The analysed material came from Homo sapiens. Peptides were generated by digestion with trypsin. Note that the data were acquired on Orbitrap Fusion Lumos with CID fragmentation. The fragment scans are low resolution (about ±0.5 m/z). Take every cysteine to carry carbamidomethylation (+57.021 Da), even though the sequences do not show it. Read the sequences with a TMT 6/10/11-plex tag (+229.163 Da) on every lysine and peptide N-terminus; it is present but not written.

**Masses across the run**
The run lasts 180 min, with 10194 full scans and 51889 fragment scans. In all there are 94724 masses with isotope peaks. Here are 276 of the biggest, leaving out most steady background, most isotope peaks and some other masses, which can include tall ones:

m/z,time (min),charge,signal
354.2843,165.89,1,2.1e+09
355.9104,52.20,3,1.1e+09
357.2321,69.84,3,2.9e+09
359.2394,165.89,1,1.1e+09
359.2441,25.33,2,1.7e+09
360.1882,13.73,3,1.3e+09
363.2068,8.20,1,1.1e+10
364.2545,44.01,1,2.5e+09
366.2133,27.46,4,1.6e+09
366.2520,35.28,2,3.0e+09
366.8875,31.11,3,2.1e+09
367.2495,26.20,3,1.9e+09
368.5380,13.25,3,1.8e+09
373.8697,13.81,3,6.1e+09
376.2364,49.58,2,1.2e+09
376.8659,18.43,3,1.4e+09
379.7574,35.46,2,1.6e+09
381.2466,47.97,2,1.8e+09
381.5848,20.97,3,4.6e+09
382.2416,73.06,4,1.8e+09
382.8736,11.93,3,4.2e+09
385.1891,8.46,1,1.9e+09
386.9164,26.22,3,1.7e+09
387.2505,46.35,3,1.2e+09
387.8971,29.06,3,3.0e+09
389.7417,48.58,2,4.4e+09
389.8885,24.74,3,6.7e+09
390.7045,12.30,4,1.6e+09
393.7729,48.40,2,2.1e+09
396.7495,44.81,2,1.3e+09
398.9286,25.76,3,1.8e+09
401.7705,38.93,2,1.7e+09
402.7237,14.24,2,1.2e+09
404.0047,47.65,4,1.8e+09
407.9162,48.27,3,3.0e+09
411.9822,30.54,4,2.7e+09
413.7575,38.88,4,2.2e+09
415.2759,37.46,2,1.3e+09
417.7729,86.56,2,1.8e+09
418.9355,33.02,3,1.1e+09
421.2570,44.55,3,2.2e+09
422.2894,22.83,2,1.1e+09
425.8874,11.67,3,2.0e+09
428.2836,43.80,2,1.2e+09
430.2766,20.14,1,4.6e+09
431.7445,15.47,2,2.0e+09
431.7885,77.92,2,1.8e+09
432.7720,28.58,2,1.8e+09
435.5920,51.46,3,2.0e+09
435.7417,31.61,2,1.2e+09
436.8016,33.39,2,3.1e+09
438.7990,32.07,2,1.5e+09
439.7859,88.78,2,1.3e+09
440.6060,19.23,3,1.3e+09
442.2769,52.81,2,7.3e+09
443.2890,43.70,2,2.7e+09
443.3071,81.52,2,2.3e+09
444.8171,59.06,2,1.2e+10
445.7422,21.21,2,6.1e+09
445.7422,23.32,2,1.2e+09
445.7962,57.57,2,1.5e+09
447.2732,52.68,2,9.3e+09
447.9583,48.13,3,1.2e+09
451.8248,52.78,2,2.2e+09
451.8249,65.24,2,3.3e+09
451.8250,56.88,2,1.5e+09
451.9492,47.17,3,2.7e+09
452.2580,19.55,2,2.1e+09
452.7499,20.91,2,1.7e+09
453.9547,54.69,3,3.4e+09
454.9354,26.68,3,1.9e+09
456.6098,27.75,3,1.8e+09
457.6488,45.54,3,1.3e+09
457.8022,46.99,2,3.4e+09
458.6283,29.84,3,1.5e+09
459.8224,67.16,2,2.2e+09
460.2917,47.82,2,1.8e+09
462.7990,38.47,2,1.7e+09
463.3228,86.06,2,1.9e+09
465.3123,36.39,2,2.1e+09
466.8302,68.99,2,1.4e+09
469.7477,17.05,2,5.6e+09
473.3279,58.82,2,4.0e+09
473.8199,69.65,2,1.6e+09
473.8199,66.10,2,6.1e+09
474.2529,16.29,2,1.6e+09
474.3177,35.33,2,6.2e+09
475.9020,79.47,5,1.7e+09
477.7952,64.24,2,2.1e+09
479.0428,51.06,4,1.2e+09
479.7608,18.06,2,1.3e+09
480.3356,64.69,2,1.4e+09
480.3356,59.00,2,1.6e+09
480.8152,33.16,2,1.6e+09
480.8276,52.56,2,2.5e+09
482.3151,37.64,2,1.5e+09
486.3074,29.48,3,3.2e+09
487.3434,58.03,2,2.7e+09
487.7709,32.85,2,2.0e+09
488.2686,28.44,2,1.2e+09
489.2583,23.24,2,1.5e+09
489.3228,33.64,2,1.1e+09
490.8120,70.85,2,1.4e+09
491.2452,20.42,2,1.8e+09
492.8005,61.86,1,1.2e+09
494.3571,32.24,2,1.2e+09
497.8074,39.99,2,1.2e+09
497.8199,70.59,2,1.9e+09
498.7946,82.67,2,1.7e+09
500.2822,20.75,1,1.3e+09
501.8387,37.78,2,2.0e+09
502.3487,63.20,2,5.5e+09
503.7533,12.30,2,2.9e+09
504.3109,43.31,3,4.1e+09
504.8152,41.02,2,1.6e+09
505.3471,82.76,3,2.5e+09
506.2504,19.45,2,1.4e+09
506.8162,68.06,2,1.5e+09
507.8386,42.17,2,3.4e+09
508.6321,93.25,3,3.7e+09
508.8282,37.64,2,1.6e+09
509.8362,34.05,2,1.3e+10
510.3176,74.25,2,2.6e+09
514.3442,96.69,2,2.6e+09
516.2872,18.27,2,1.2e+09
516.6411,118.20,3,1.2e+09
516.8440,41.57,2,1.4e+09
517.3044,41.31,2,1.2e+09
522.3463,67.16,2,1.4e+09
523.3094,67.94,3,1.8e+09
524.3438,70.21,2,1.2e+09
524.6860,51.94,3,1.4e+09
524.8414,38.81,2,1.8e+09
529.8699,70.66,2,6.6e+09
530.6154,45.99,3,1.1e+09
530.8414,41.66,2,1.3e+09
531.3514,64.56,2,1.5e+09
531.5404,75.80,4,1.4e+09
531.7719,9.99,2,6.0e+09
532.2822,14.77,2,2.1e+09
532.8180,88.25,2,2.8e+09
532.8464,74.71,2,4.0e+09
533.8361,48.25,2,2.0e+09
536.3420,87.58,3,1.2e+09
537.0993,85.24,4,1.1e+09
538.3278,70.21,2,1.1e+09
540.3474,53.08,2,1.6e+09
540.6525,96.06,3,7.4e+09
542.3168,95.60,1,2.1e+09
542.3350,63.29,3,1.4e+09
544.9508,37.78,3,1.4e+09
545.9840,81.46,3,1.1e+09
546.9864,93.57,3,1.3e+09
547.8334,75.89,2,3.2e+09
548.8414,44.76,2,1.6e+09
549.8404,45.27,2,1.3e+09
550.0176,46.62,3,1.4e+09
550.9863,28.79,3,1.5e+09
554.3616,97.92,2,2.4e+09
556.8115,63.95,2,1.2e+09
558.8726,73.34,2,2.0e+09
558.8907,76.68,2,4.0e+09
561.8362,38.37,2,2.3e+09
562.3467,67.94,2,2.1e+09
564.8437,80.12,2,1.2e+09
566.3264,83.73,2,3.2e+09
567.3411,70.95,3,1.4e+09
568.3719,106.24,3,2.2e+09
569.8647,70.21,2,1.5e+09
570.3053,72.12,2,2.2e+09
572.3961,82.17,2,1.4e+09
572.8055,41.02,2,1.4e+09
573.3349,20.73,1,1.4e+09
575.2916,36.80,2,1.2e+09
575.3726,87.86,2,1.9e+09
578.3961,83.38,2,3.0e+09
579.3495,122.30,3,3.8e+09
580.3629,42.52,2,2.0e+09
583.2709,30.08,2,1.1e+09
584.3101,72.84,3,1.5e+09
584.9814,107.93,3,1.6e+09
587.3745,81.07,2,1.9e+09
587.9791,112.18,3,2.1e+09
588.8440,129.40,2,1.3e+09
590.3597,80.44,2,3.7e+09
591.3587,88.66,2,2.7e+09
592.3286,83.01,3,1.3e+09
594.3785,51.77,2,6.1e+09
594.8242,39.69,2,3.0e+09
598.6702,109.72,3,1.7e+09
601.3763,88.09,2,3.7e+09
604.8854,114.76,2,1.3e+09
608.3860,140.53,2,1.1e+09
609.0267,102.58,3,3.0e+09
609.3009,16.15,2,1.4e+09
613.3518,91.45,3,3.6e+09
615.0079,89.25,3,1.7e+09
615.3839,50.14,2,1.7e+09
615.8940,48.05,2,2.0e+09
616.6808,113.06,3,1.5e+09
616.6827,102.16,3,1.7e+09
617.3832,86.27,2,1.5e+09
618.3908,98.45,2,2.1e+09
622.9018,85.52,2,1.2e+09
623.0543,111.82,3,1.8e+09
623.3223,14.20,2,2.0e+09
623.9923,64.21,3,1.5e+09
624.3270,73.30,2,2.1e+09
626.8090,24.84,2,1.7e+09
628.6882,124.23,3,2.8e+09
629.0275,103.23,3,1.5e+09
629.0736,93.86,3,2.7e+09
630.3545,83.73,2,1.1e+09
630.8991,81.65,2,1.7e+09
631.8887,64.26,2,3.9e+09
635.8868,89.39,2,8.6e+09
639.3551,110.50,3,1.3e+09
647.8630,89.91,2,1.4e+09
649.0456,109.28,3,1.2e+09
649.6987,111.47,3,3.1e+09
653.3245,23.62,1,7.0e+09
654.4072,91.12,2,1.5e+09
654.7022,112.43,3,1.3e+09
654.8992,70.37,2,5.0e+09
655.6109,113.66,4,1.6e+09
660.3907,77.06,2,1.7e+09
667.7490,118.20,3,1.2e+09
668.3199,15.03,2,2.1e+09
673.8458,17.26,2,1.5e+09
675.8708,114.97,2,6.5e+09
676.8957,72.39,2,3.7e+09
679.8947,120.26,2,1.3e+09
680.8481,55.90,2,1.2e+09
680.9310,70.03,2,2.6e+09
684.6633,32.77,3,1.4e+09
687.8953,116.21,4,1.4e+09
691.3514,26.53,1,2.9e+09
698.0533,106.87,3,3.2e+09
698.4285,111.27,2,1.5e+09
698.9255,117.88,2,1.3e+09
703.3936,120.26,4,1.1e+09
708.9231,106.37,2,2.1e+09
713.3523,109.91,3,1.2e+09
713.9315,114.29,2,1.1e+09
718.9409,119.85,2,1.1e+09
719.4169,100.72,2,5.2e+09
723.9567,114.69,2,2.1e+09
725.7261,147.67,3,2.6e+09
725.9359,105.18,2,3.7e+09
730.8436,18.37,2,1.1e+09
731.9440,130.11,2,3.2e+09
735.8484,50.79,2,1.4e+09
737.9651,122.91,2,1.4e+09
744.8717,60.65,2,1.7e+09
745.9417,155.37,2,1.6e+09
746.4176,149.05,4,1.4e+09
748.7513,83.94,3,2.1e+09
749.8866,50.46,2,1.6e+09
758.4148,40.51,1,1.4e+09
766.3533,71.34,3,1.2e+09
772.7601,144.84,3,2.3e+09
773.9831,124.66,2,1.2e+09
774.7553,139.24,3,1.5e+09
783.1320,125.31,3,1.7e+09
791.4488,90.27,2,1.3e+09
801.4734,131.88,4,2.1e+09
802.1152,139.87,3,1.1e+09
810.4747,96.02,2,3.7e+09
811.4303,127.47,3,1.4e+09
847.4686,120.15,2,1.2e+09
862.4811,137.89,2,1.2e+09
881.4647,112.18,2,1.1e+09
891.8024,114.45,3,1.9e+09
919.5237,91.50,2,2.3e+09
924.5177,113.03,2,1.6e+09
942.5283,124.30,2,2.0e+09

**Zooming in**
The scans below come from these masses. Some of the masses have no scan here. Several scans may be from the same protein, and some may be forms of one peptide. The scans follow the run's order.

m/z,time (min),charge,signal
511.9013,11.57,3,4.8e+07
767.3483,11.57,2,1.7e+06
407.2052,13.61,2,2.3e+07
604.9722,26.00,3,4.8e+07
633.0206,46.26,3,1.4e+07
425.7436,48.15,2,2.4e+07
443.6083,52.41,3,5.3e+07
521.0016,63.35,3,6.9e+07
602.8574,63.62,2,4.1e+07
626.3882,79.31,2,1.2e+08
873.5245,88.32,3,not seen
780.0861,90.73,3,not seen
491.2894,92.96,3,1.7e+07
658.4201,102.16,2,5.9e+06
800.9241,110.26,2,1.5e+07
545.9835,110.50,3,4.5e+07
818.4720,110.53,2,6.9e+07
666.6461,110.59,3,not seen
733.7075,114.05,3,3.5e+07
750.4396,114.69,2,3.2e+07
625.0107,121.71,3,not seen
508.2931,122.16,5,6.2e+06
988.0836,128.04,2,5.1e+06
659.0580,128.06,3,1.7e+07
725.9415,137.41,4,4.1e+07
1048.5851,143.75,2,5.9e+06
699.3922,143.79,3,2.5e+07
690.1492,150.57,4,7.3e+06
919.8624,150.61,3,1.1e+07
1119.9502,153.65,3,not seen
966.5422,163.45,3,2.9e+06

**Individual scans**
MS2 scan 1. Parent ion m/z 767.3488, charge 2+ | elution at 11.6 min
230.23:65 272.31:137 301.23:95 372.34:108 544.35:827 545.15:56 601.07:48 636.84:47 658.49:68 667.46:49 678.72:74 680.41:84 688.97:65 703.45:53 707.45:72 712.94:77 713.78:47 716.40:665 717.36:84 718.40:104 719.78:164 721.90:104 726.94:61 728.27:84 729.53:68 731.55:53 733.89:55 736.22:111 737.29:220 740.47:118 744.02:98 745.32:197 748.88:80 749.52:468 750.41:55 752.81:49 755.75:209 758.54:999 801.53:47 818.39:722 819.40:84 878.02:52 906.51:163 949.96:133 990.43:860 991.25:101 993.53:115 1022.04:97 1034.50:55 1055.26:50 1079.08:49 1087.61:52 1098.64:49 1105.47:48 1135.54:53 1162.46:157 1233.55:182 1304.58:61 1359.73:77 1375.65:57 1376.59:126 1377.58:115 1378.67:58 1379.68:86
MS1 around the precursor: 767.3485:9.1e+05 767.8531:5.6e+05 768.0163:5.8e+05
Peak annotations: 658.49: y6 | 818.39: y7 | 990.43: y9 | 1105.47: y10 | 1162.46: y11 | 1233.55: y12 | 301.23: b1 | 372.34: b2 | 544.35: b4 | 716.40: b6 | 1034.50: b9 | 1135.54: b10 | 636.84: b11²⁺ | 1359.73: b12 | 680.41: b12²⁺ | 1087.61: y10-H2O | 758.54: parent-H2O²⁺ | 717.36: b6 iso1 | 819.40: y7 iso1 | 991.25: y9 iso1
What it could be:
- AAGDGDCGTTHSR | 99%
Source protein: Triokinase/FMN cyclase (TKFC, Q3LXA3)

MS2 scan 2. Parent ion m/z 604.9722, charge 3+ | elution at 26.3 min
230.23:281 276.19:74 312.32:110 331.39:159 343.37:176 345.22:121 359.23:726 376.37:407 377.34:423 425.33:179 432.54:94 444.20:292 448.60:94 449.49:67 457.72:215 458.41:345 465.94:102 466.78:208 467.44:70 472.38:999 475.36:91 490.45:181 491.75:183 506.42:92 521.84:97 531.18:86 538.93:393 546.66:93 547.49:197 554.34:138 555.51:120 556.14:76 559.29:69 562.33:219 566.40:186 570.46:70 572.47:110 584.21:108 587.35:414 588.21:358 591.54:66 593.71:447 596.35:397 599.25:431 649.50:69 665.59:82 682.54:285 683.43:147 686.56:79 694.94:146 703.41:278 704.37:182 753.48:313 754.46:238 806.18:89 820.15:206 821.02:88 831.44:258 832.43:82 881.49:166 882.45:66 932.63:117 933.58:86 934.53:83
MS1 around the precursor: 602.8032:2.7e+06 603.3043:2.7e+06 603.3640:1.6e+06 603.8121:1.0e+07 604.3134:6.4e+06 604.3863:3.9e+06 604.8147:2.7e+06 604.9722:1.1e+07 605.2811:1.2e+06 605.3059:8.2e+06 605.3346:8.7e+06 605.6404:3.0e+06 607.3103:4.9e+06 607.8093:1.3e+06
Peak annotations: 312.32: y2 | 425.33: y3 | 554.34: y4 | 682.54: y5 | 753.48: y6 | 377.34: y6²⁺ | 881.49: y7 | 491.75: y8²⁺ | 556.14: y9²⁺ | 359.23: b1 | 703.41: b4 | 831.44: b5 | 932.63: b6 | 466.78: b6²⁺ | 566.40: b8²⁺ | 694.94: b10²⁺ | 820.15: b12²⁺ | 570.46: b3-H2O | 457.72: b6-H2O²⁺ | 521.84: b7-H2O²⁺ | 599.25: parent-H2O³⁺ | 683.43: y5 iso1 | 832.43: b5 iso1 | 882.45: y7 iso1 | 933.58: b6 iso1
What it could be:
- EQTDQTQAQELHR | 99%
Source protein: 12S rRNA N(4)-cytidine methyltransferase METTL15 (METTL15, A6NJ78)

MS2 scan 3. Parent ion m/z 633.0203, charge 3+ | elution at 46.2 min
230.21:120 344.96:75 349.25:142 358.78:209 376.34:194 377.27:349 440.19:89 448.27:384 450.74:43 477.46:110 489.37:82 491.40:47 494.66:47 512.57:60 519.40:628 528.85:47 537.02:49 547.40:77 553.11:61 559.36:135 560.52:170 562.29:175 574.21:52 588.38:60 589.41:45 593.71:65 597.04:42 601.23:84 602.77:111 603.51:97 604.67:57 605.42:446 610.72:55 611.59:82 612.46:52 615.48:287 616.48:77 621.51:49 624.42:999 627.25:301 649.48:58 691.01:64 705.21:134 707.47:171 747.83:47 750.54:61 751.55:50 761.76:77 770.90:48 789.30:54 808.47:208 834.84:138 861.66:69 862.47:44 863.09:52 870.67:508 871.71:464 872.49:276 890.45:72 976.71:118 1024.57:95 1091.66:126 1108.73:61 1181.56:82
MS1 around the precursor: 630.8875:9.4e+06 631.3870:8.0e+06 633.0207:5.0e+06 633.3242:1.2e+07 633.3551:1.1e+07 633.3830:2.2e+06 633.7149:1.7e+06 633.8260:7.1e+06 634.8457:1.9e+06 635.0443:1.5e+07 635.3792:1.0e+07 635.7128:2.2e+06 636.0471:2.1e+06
Peak annotations: 376.34: y1 | 489.37: y2 | 649.48: y3 | 750.54: y4 | 1181.56: y8 | 358.78: b2²⁺ | 450.74: b4²⁺ | 705.21: b8²⁺ | 559.36: a1 | 627.25: parent-H2O³⁺
What it could be:
- KEPSSCTCLK | 99%
Source protein: Metal cation symporter ZIP8 (SLC39A8, Q9C0K1)

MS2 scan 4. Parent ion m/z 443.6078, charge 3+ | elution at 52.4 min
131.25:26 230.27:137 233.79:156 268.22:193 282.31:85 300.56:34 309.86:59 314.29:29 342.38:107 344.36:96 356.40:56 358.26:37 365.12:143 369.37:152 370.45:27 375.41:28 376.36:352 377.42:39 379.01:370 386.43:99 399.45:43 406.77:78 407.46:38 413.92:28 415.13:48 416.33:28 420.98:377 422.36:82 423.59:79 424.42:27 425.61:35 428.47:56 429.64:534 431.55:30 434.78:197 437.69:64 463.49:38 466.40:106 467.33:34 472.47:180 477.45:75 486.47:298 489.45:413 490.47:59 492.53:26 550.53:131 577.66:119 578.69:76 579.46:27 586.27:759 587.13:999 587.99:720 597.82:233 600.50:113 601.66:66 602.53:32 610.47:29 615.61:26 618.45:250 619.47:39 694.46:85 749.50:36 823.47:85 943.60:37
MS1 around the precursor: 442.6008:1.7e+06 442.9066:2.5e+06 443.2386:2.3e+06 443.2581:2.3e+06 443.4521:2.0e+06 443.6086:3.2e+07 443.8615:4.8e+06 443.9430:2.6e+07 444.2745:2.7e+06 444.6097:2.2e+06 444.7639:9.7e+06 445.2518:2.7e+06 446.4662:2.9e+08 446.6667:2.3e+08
Peak annotations: 376.36: y1 | 489.45: y2 | 618.45: y3 | 749.50: y4 | 375.41: y4²⁺ | 943.60: y6 | 386.43: b1 | 356.40: b4²⁺ | 420.98: b5²⁺ | 477.45: b6²⁺ | 600.50: y3-H2O | 466.40: b2-NH3 | 694.46: b4-NH3 | 472.47: y6²⁺ or y2-NH3 | 377.42: y1 iso1 | 467.33: b2-NH3 iso1 | 490.47: y2 iso1 | 619.47: y3 iso1
What it could be:
- RPPMELK | 99%
Source protein: Cytoskeleton-associated protein 2-like (CKAP2L, Q8IYA6)

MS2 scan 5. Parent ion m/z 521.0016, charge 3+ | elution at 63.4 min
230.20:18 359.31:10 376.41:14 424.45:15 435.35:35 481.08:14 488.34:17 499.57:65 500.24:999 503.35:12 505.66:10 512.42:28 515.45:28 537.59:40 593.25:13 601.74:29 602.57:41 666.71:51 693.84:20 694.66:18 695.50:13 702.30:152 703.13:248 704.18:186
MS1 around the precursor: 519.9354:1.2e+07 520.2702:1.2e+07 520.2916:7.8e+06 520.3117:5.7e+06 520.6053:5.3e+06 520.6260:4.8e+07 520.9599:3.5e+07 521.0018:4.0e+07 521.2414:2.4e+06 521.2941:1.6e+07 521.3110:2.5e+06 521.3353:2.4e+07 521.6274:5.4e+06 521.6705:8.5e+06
Peak annotations: 537.59: y5²⁺
What it could be:
- EELINKK | 80%
- EEILNKK | 5%
The I/L forms fit the peaks equally well.
Source protein: DNA repair protein RAD50 (RAD50, Q92878) (or a close relative)

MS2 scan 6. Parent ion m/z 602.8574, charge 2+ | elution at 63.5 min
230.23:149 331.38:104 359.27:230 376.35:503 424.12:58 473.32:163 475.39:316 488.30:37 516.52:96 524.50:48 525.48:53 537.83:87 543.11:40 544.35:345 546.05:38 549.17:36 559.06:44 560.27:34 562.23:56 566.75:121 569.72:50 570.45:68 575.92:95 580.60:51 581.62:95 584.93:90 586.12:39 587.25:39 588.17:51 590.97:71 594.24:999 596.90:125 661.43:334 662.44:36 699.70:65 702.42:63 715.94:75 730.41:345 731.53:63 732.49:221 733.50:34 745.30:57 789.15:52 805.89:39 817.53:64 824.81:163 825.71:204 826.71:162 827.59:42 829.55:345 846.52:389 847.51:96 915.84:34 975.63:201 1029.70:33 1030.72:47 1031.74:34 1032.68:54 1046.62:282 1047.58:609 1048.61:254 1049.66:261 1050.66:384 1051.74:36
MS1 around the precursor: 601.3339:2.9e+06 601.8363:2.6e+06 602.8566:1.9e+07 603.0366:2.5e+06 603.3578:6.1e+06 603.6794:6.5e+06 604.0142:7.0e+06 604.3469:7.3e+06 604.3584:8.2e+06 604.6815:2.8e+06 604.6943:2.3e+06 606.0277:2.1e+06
Peak annotations: 376.35: y1 | 732.49: y4 | 846.52: y6 | 359.27: b1 | 473.32: b3 | 829.55: b6 | 331.38: a1 | 594.24: parent-H2O²⁺ | 733.50: y4 iso1 | 847.51: y6 iso1
What it could be:
- EGGWGLK | 95%
Source protein: Glycine-rich extracellular protein 1 (GREP1, A0A0J9YXV3)

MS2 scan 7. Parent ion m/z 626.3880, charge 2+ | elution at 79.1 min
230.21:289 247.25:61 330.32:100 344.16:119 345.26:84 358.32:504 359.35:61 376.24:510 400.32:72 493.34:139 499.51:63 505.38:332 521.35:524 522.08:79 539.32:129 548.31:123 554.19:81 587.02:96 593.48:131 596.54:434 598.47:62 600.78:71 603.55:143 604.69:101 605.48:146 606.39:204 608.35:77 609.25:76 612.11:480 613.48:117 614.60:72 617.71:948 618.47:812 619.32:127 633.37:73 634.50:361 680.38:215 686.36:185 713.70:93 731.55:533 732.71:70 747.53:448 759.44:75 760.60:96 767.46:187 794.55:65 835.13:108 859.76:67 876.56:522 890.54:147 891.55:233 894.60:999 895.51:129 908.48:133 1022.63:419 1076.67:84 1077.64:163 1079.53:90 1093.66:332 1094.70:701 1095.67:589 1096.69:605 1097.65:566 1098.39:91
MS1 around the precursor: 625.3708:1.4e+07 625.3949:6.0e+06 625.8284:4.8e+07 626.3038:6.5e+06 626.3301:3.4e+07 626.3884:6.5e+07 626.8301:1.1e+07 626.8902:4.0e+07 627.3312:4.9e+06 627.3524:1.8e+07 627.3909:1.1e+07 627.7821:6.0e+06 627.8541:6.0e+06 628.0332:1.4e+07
Peak annotations: 376.24: y1 | 505.38: y2 | 731.55: y4 | 521.35: b3 | 634.50: b4 | 747.53: b5 | 876.56: b6 | 358.32: y1-H2O | 493.34: a3 | 606.39: a4 | 617.71: parent-H2O²⁺ | 732.71: y4 iso1
What it could be:
- YAGLLEK | 60%
Source protein: Platelet-activating factor acetylhydrolase IB subunit beta (PAFAH1B1, P43034), if the peptide is right

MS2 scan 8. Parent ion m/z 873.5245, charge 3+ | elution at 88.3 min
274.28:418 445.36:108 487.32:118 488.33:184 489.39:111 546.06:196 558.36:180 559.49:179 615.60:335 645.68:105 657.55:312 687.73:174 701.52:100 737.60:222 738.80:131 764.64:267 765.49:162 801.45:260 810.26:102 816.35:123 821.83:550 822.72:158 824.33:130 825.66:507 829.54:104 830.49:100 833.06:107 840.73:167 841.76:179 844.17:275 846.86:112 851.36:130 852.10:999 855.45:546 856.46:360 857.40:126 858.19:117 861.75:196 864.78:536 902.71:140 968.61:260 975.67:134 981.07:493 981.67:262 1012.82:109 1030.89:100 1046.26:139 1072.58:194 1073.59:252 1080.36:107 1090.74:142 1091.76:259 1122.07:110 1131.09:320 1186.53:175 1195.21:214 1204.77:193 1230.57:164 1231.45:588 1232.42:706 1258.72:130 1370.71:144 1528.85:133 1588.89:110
Peak annotations: 846.86: y3 | 975.67: y4 | 488.33: y4²⁺ | 1090.74: y5 | 546.06: y5²⁺ | 825.66: y8²⁺ | 981.07: y11²⁺ | 1030.89: y12²⁺ | 687.73: y12³⁺ | 1131.09: y14²⁺ | 445.36: b2 | 558.36: b3 | 657.55: b4 | 968.61: b7 | 764.64: b10²⁺ | 821.83: b11²⁺ | 829.54: y3-NH3 | 1072.58: y5-H2O | 1073.59: y5-NH3
What it could be:
- QSLVPVDKSDDELKK selected as M+1 | 99%
Source protein: FAST kinase domain-containing protein 2, mitochondrial (FASTKD2, Q9NYY8)

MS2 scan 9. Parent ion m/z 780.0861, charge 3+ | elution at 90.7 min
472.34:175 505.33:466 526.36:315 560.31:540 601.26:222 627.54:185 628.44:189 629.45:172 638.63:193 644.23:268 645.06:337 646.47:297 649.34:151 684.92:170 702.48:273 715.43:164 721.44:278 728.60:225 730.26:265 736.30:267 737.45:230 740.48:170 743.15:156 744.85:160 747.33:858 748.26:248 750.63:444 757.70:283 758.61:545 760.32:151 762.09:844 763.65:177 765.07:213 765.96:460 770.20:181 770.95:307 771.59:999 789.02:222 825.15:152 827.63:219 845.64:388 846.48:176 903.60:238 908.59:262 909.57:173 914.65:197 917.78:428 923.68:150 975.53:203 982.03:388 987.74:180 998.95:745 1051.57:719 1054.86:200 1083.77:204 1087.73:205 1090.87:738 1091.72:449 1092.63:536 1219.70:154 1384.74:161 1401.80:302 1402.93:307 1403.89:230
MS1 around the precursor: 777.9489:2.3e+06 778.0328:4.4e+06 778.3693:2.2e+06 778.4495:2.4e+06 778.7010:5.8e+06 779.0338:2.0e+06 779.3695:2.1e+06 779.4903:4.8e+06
Peak annotations: 649.34: y3 | 1051.57: y7 | 526.36: y7²⁺ | 1219.70: y9 | 789.02: y10²⁺ | 917.78: y12²⁺ | 975.53: y13²⁺ | 505.33: b2 | 560.31: b5²⁺ | 644.23: b7²⁺ | 1384.74: b8 | 736.30: b9²⁺ | 845.64: b11²⁺ | 982.03: b13²⁺ | 472.34: y2-NH3 | 702.48: y4-H2O
What it could be:
- CDQEKPAPSFACLK | 99%
Source protein: Cerebellar degeneration-related protein 2 (CDR2, Q01850)

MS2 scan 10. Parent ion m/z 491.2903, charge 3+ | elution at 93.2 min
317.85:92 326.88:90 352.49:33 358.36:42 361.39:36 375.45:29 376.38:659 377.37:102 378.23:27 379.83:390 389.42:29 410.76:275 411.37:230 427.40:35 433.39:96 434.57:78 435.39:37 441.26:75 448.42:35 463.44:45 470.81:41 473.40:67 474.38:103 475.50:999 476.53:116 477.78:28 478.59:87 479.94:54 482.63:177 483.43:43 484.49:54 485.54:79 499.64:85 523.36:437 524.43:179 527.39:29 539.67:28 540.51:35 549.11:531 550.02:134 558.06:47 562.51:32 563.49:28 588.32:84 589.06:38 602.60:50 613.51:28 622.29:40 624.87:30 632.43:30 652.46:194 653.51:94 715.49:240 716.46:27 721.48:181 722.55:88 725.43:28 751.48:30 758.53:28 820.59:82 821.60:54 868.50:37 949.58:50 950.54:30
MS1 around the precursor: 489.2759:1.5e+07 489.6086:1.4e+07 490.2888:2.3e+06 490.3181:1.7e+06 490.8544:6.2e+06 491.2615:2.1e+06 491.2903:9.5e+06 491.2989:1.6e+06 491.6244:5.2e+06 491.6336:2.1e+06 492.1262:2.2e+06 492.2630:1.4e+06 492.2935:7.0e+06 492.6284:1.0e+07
Peak annotations: 376.38: y1 | 523.36: y2 | 652.46: y3 | 326.88: y3²⁺ | 751.48: y4 | 721.48: b4 | 820.59: b5 | 410.76: b5²⁺ | 949.58: b6 | 475.50: b6²⁺ | 549.11: b7²⁺ | 358.36: y1-H2O | 474.38: b2-H2O | 377.37: y1 iso1 | 524.43: y2 iso1 | 653.51: y3 iso1 | 722.55: b4 iso1 | 821.60: b5 iso1 | 950.54: b6 iso1
What it could be:
- VYTQVEFK | 95%
Source protein: Large ribosomal subunit protein mL40 (MRPL40, Q9NQ50)

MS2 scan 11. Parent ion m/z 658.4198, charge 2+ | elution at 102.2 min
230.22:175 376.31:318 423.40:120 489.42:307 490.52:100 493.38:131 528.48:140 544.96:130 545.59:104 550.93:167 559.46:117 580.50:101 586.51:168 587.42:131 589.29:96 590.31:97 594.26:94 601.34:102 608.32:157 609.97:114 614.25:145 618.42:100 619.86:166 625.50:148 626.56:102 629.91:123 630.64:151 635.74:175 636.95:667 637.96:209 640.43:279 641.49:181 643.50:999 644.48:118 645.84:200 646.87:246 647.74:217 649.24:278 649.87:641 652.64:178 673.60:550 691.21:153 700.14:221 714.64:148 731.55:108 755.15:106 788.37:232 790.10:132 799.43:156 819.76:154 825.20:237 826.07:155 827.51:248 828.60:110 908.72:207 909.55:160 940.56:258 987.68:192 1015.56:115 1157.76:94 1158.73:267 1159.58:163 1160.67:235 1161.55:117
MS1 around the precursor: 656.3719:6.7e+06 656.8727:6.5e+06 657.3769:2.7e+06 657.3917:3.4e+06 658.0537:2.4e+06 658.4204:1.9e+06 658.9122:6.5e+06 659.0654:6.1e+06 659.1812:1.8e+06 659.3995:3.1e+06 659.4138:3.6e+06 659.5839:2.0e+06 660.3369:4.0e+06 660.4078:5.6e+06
Peak annotations: 376.31: y1 | 489.42: y2 | 673.60: y4 | 1015.56: y7 | 528.48: b3 | 643.50: b4 | 827.51: b6 | 940.56: b7 | 649.87: parent-H2O²⁺ | 490.52: y2 iso1 | 644.48: b4 iso1 | 828.60: b6 iso1
What it could be:
- ANLDAIIK | 98%
Source protein: Ras GTPase-activating-like protein IQGAP3 (IQGAP3, Q86VI3)

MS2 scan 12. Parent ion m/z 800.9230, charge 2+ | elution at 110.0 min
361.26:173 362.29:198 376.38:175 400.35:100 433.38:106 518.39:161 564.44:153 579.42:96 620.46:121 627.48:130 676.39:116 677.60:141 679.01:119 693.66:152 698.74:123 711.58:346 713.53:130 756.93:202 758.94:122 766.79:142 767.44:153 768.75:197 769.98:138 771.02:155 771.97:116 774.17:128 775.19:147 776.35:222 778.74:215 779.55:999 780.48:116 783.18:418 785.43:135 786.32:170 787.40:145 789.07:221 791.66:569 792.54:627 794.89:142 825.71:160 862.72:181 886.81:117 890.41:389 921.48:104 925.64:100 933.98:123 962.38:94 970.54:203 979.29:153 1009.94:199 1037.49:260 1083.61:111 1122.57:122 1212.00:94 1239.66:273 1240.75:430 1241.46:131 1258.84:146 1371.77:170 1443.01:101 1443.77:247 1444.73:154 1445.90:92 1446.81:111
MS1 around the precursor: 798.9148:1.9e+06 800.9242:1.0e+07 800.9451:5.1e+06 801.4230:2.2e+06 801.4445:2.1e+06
Peak annotations: 376.38: y1 | 433.38: y2 | 564.44: y3 | 711.58: y4 | 970.54: y6 | 1083.61: y7 | 518.39: b2 | 890.41: b5 | 1037.49: b6 | 362.29: a1
What it could be:
- CQLCVFMGK | 99%
Source protein: Acyl-CoA dehydrogenase family member 10 (ACAD10, Q6JQN1)

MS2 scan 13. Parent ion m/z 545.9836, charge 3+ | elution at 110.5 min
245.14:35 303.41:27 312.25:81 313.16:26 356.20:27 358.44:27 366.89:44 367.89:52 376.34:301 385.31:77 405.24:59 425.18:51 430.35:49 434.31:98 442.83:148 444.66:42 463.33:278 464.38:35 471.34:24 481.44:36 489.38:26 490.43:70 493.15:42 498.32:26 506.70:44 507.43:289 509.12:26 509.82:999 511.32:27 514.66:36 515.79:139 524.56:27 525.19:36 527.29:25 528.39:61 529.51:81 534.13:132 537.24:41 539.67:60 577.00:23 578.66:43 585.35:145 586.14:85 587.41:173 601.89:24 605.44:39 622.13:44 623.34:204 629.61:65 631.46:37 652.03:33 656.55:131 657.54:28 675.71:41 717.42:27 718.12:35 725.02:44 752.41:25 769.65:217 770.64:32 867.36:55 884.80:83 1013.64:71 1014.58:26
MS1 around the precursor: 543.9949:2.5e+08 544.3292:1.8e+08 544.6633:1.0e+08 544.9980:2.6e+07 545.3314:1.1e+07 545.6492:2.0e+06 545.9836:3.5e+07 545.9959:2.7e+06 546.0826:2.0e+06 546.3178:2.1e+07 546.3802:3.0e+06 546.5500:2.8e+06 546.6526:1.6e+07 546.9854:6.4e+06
Peak annotations: 376.34: y1 | 463.33: y2 | 623.34: y3 | 312.25: y3²⁺ | 752.41: y4 | 867.36: y5 | 430.35: b2 | 656.55: b4 | 769.65: b5 | 385.31: b5²⁺ | 442.83: b6²⁺ | 1013.64: b7 | 507.43: b7²⁺ | 587.41: b8²⁺ | 464.38: y2 iso1 | 657.54: b4 iso1 | 770.64: b5 iso1 | 1014.58: b7 iso1
What it could be:
- SLILLDECSK | 99%
Source protein: FAST kinase domain-containing protein 2, mitochondrial (FASTKD2, Q9NYY8)

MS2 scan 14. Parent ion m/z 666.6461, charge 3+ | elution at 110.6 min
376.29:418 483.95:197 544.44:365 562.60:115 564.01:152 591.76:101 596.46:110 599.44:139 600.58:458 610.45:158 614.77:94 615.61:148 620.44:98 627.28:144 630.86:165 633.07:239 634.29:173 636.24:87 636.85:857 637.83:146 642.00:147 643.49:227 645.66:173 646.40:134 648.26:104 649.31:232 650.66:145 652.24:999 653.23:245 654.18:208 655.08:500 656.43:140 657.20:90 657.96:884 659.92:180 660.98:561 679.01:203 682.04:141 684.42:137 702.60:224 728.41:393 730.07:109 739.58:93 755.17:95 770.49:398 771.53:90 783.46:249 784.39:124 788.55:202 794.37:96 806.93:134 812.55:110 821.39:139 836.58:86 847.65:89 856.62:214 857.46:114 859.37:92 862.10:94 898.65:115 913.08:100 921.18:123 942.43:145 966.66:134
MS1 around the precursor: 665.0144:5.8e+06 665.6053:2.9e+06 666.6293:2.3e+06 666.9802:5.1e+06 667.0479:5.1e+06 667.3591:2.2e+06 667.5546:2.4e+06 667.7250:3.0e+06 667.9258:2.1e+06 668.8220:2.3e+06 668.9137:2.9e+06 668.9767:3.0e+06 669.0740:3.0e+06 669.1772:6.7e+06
Peak annotations: 652.24: y6 | 657.96: y12²⁺ | 684.42: b4 | 783.46: b5 | 600.58: b9²⁺ | 702.60: b11²⁺ | 788.55: b13²⁺ | 862.10: b14²⁺ | 660.98: parent-H2O³⁺ | 653.23: y6 iso1 | 784.39: b5 iso1
What it could be:
- EPDLVDDEGFGDGFTR | 90%
Source protein: 2-oxoglutarate and iron-dependent oxygenase domain-containing protein 2 (OGFOD2, Q6N063)

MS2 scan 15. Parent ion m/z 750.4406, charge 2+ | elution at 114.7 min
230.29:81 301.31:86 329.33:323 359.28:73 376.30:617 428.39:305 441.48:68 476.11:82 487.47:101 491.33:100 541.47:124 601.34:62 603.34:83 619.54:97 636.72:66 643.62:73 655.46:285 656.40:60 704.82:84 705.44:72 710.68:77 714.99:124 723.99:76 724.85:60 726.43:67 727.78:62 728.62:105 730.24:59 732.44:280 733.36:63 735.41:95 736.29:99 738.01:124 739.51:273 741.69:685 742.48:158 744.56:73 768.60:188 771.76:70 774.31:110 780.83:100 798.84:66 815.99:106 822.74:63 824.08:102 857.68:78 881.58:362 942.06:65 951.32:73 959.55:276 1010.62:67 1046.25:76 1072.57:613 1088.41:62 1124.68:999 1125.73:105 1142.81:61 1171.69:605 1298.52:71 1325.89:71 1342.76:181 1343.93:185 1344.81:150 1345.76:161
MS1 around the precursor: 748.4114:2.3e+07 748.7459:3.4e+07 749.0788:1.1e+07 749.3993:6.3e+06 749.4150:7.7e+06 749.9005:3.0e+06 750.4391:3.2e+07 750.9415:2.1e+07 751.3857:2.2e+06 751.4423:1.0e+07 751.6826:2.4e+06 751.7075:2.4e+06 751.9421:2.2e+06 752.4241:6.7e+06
Peak annotations: 376.30: y3 | 491.33: y4 | 619.54: y5 | 732.44: y6 | 959.55: y8 | 1072.57: y9 | 1171.69: y10 | 329.33: b1 | 428.39: b2 | 541.47: b3 | 655.46: b4 | 768.60: b5 | 881.58: b6 | 1124.68: b8 | 1325.89: b10 | 359.28: y3-NH3 | 601.34: y5-H2O | 301.31: a1 | 741.69: parent-H2O²⁺ | 656.40: b4 iso1 | 733.36: y6 iso1 | 1125.73: b8 iso1
What it could be:
- VVLNILQDSNR | 99%
Source protein: Cytoskeleton-associated protein 2-like (CKAP2L, Q8IYA6)

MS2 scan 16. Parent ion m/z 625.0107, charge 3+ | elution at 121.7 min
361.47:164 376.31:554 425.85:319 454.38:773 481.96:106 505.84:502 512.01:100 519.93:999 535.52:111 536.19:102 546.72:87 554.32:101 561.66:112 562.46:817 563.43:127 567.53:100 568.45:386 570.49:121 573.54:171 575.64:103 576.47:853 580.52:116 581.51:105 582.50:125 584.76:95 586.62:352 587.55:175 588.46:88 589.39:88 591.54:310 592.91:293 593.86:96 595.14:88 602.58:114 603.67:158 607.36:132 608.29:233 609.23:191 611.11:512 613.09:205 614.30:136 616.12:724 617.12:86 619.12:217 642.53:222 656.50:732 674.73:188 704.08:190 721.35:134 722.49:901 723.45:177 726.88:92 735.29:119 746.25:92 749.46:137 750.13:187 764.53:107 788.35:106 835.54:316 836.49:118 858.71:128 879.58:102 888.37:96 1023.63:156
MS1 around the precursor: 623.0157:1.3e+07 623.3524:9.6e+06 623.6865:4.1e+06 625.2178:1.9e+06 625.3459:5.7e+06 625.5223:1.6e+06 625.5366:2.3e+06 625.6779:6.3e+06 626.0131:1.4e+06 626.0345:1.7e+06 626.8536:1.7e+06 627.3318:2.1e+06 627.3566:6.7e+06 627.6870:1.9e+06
Peak annotations: 376.31: y1 | 562.46: y2 | 722.49: y3 | 835.54: y4 | 1023.63: y6 | 361.47: b4²⁺ | 425.85: b5²⁺ | 454.38: b6²⁺ | 519.93: b7²⁺ | 576.47: b8²⁺ | 656.50: b9²⁺ | 749.46: b10²⁺ or y10-H2O²⁺ | 619.12: parent-H2O³⁺ | 563.43: y2 iso1 | 723.45: y3 iso1 | 836.49: y4 iso1
What it could be:
- QLHLEGMLCWK | 99%
Source protein: Rho guanine nucleotide exchange factor 18 (ARHGEF18, Q6ZSZ5)

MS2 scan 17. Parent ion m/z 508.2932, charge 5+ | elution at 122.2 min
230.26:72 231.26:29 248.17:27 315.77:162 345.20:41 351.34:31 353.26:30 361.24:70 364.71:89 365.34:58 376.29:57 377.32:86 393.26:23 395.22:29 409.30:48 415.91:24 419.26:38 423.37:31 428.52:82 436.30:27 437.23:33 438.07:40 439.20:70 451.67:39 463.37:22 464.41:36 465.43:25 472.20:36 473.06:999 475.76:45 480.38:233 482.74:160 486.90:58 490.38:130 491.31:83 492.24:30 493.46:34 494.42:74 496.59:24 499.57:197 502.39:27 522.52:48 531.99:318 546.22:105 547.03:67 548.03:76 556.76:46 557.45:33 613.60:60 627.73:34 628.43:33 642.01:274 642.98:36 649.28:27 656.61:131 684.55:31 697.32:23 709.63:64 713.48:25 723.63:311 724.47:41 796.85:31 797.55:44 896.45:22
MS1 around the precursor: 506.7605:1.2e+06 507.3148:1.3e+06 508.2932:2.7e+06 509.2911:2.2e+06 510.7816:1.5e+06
Peak annotations: 376.29: y1 | 473.06: y4²⁺ | 546.22: y5²⁺ | 656.61: y7²⁺ | 642.01: b10²⁺ | 723.63: b11²⁺ | 436.30: b2-H2O
What it could be:
- HSDELTSLLGYFPNKK selected as M+1 | 75%
Source protein: DNA repair protein RAD50 (RAD50, Q92878), if the peptide is right

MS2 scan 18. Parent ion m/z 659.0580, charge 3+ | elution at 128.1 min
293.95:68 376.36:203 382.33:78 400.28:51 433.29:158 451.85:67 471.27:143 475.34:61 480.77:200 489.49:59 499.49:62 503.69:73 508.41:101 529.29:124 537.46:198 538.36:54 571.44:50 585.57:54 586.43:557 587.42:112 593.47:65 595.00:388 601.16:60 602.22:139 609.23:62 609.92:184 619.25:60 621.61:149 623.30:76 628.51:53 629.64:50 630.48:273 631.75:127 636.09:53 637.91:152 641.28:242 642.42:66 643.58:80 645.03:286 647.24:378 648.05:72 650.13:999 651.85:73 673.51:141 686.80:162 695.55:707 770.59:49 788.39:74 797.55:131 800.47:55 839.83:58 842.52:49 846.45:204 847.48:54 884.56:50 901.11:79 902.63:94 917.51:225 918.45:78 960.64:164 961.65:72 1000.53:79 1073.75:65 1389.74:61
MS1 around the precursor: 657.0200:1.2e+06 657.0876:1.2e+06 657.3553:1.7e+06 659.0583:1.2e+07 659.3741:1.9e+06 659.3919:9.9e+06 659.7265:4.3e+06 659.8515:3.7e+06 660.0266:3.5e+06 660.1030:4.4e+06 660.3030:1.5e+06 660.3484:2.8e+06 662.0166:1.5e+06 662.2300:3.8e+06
Peak annotations: 376.36: y1 | 489.49: y2 | 586.43: y3 | 293.95: y3²⁺ | 673.51: y4 | 902.63: y6 | 451.85: y6²⁺ | 508.41: y7²⁺ | 400.28: b2 | 797.55: b6 | 960.64: b7 | 480.77: b7²⁺ | 1073.75: b8 | 537.46: b8²⁺ | 651.85: b10²⁺ | 1389.74: b11 | 695.55: b11²⁺ | 800.47: b13²⁺ | 770.59: y5-H2O | 884.56: y6-H2O | 499.49: y7-H2O²⁺ | 382.33: b2-H2O | 585.57: b9-H2O²⁺ | 587.42: y3 iso1 | 961.65: b7 iso1
What it could be:
- GLIGNLYLNDSPLK | 99%
Source protein: Beta-galactosidase-1-like protein 2 (GLB1L2, Q8IW92)

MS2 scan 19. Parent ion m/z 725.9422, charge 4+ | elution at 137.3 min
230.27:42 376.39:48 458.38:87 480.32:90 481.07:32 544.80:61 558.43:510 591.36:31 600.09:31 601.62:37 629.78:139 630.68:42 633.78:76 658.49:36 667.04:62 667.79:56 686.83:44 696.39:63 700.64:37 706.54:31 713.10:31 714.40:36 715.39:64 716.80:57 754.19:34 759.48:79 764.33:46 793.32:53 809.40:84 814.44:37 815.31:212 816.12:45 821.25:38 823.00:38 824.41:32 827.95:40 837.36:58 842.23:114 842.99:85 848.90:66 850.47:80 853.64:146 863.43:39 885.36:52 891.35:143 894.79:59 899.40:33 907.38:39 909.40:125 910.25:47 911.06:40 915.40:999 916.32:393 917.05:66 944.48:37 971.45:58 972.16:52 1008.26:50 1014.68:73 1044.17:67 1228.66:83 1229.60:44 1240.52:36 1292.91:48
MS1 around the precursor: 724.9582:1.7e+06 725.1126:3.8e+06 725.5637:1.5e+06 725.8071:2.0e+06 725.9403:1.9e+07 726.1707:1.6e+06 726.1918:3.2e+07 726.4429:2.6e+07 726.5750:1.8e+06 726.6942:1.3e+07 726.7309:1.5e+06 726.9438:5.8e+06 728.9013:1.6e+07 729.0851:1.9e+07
Peak annotations: 376.39: y1 | 480.32: y4²⁺ | 837.36: y8²⁺ | 894.79: y9²⁺ | 629.78: y10³⁺ | 1044.17: y12²⁺ | 815.31: y15³⁺ | 853.64: y16³⁺ | 458.38: b2 | 715.39: b4 | 814.44: b5 | 1014.68: b7 | 1228.66: b9 | 850.47: b11²⁺ | 809.40: y15-H2O³⁺ | 558.43: a3 | 1229.60: b9 iso1
What it could be:
- LDQEVAEVDKNIELLKK | 99%
Source protein: Tumor susceptibility gene 101 protein (TSG101, Q99816)

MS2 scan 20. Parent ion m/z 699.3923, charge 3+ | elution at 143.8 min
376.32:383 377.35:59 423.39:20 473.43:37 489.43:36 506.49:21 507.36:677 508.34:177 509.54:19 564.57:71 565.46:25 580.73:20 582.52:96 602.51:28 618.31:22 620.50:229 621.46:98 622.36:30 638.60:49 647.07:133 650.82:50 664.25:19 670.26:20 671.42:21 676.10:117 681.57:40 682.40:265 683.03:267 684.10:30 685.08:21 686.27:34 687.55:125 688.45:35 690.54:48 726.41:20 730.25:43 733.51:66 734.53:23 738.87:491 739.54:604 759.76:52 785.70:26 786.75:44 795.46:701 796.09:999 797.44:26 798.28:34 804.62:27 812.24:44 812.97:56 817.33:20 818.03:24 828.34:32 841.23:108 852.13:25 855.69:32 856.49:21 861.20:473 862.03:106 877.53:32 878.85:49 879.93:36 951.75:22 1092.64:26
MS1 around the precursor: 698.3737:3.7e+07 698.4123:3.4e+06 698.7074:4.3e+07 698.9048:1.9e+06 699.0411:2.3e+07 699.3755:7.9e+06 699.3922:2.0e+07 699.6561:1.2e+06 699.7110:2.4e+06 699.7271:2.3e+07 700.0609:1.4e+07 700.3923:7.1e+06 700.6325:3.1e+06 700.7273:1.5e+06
Peak annotations: 376.32: y1 | 507.36: y2 | 620.50: y3 | 733.51: y4 | 804.62: y5 | 877.53: b6 | 1092.64: b8 | 582.52: b9²⁺ | 647.07: b10²⁺ | 682.40: b11²⁺ | 738.87: b12²⁺ | 795.46: b13²⁺ | 861.20: b14²⁺ | 377.35: y1 iso1 | 508.34: y2 iso1 | 621.46: y3 iso1 | 734.53: y4 iso1
What it could be:
- AMLGQFSQAEALLMK | 99%
Source protein: 12S rRNA N(4)-cytidine methyltransferase METTL15 (METTL15, A6NJ78) (or a close relative)

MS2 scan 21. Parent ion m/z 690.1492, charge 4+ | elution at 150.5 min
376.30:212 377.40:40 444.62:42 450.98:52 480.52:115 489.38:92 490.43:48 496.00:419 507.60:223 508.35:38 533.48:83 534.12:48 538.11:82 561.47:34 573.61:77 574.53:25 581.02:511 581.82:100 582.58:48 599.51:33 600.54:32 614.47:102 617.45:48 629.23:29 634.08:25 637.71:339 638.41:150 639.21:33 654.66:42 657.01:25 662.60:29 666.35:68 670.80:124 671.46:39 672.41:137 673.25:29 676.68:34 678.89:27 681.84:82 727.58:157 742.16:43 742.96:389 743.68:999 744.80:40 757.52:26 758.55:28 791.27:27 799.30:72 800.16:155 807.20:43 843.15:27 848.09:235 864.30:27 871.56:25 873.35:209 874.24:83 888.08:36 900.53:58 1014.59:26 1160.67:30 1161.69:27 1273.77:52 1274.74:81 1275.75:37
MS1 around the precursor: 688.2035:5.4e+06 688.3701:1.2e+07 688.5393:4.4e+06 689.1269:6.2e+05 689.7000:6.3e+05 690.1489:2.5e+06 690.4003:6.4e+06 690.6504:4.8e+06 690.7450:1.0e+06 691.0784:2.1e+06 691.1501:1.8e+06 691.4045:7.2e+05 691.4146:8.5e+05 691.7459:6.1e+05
Peak annotations: 376.30: y1 | 480.52: y4²⁺ | 538.11: y5²⁺ | 1274.74: y7 | 496.00: y9³⁺ | 533.48: y10³⁺ | 873.35: y11²⁺ | 900.53: b6 | 1160.67: b8 | 581.02: b8²⁺ | 1273.77: b9 | 637.71: b9²⁺ | 807.20: b12²⁺ | 377.40: y1 iso1 | 1161.69: b8 iso1 | 1275.75: y7 iso1
What it could be:
- AEGLWNLFLPLEADPEKK | 99%
Source protein: Acyl-CoA dehydrogenase family member 10 (ACAD10, Q6JQN1)

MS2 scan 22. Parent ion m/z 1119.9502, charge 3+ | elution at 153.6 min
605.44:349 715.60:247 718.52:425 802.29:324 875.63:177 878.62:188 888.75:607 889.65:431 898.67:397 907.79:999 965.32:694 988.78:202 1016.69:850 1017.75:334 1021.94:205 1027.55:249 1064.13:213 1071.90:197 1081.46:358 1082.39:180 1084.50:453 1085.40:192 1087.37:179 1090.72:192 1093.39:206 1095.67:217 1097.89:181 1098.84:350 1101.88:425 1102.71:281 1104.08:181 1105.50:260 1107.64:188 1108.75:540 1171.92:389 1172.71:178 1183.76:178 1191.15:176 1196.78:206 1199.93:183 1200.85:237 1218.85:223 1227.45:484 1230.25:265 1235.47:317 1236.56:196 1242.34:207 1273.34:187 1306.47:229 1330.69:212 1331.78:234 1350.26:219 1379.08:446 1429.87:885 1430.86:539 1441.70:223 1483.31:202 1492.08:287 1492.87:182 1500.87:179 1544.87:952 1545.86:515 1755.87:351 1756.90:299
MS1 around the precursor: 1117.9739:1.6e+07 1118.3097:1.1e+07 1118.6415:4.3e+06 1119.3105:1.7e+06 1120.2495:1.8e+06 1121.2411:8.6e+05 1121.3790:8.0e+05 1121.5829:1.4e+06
Peak annotations: 605.44: y3 | 718.52: y4 | 888.75: y6 | 1016.69: y8 | 802.29: y13²⁺ | 907.79: y15²⁺ | 965.32: y16²⁺ | 1071.90: y18²⁺ | 1242.34: y21²⁺ | 875.63: b7 | 988.78: b8 | 1101.88: b9 | 1330.69: b11 | 1429.87: b12 | 715.60: b12²⁺ | 1544.87: b13 | 1755.87: b15 | 878.62: b15²⁺ | 1171.92: b20²⁺ | 1235.47: b22²⁺ | 1441.70: b26²⁺ | 1492.08: b27²⁺ | 1191.15: b21-H2O²⁺ | 889.65: y6 iso1 | 1017.75: y8 iso1 | 1102.71: b9 iso1 | 1430.86: b12 iso1 | 1545.86: b13 iso1 | 1756.90: b15 iso1
What it could be:
- LLGFGSALLDNVDPNPENFVGAGIIQTK | 90%
Source protein: AP-2 complex subunit alpha-1 (AP2A1, O95782)

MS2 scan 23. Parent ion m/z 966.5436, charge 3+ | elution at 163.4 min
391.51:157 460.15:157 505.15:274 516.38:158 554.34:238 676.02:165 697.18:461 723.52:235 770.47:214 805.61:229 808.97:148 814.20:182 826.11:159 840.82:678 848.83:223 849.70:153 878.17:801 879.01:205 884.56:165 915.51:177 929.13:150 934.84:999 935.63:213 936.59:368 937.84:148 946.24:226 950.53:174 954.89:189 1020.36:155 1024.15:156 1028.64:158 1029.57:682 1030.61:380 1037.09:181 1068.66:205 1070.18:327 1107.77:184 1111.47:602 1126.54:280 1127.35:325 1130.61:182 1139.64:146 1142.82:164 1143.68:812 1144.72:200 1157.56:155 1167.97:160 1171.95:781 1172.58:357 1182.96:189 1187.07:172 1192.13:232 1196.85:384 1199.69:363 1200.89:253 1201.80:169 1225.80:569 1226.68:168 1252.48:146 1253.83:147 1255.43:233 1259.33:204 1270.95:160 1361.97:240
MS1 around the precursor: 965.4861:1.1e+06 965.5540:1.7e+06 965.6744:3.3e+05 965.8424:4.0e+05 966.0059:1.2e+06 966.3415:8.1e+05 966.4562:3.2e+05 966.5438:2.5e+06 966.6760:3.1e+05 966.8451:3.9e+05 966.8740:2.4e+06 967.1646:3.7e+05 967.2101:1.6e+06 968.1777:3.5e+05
Peak annotations: 516.38: y4 | 1029.57: y9 | 1142.82: y10 | 1199.69: y11 | 936.59: b6 | 697.18: b10²⁺ | 770.47: b11²⁺ | 814.20: b12²⁺ | 878.17: b14²⁺ | 934.84: b15²⁺ | 1070.18: b18²⁺ | 1126.54: b19²⁺ | 1361.97: b23²⁺ | 1030.61: y9 iso1 | 1200.89: y11 iso1
What it could be:
- LQQHSIPVFIFSAGIGDVLEEVIR selected as M+1 | 99%
Source protein: Cytosolic 5'-nucleotidase 3A (NT5C3A, Q9H0P0)

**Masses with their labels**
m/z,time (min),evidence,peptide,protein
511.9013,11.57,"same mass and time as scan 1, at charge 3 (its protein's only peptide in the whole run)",AAGDGDCGTTHSR,TKFC (rests on one peptide)
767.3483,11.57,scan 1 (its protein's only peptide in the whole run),AAGDGDCGTTHSR,TKFC (rests on one peptide)
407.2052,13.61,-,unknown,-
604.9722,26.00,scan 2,EQTDQTQAQELHR,METTL15
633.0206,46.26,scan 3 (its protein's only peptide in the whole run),KEPSSCTCLK,SLC39A8 (rests on one peptide)
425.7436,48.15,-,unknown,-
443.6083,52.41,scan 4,RPPMELK,CKAP2L
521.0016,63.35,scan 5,EELINKK (I or L uncertain),RAD50 (or a close relative)
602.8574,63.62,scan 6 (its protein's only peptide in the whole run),EGGWGLK,GREP1 (rests on one peptide)
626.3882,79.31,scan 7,YAGLLEK (uncertain),"PAFAH1B1, if the peptide is right"
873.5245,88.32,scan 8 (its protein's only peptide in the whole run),QSLVPVDKSDDELKK selected as M+1,FASTKD2 (rests on one peptide)
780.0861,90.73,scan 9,CDQEKPAPSFACLK,CDR2
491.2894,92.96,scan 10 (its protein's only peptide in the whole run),VYTQVEFK,MRPL40 (rests on one peptide)
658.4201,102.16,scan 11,ANLDAIIK,IQGAP3
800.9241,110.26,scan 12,CQLCVFMGK,ACAD10
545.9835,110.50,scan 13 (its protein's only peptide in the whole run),SLILLDECSK,FASTKD2 (rests on one peptide)
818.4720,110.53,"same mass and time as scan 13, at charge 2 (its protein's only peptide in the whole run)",SLILLDECSK,FASTKD2 (rests on one peptide)
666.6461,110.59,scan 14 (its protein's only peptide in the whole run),EPDLVDDEGFGDGFTR,OGFOD2 (rests on one peptide)
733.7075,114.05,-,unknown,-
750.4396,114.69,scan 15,VVLNILQDSNR,CKAP2L
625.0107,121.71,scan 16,QLHLEGMLCWK,ARHGEF18
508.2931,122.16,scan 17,HSDELTSLLGYFPNKK selected as M+1 (uncertain),"RAD50, if the peptide is right"
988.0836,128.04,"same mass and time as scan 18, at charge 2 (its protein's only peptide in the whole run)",GLIGNLYLNDSPLK,GLB1L2 (rests on one peptide)
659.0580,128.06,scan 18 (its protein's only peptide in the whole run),GLIGNLYLNDSPLK,GLB1L2 (rests on one peptide)
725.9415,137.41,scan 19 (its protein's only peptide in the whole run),LDQEVAEVDKNIELLKK,TSG101 (rests on one peptide)
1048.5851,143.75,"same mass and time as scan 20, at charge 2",AMLGQFSQAEALLMK,METTL15 (or a close relative)
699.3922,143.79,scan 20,AMLGQFSQAEALLMK,METTL15 (or a close relative)
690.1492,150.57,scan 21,AEGLWNLFLPLEADPEKK,ACAD10
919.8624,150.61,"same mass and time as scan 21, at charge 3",AEGLWNLFLPLEADPEKK,ACAD10
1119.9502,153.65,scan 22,LLGFGSALLDNVDPNPENFVGAGIIQTK,AP2A1
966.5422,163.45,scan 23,LQQHSIPVFIFSAGIGDVLEEVIR selected as M+1,NT5C3A

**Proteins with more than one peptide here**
- Scans 2 and 20: 2 peptides of 12S rRNA N(4)-cytidine methyltransferase METTL15 (METTL15, A6NJ78). These scans cover residues 47-59 and 141-155 of its 407 residues. 1 of the peptides could also come from a close relative.
- Scans 4 and 15: 2 peptides of Cytoskeleton-associated protein 2-like (CKAP2L, Q8IYA6). These scans cover residues 481-487 and 594-604 of its 745 residues.
- Scans 8 and 13: 2 peptides of FAST kinase domain-containing protein 2, mitochondrial (FASTKD2, Q9NYY8). These scans cover residues 118-132 and 359-368 of its 710 residues.
- Scans 12 and 21: 2 peptides of Acyl-CoA dehydrogenase family member 10 (ACAD10, Q6JQN1). These scans cover residues 710-727 and 835-843 of its 1059 residues.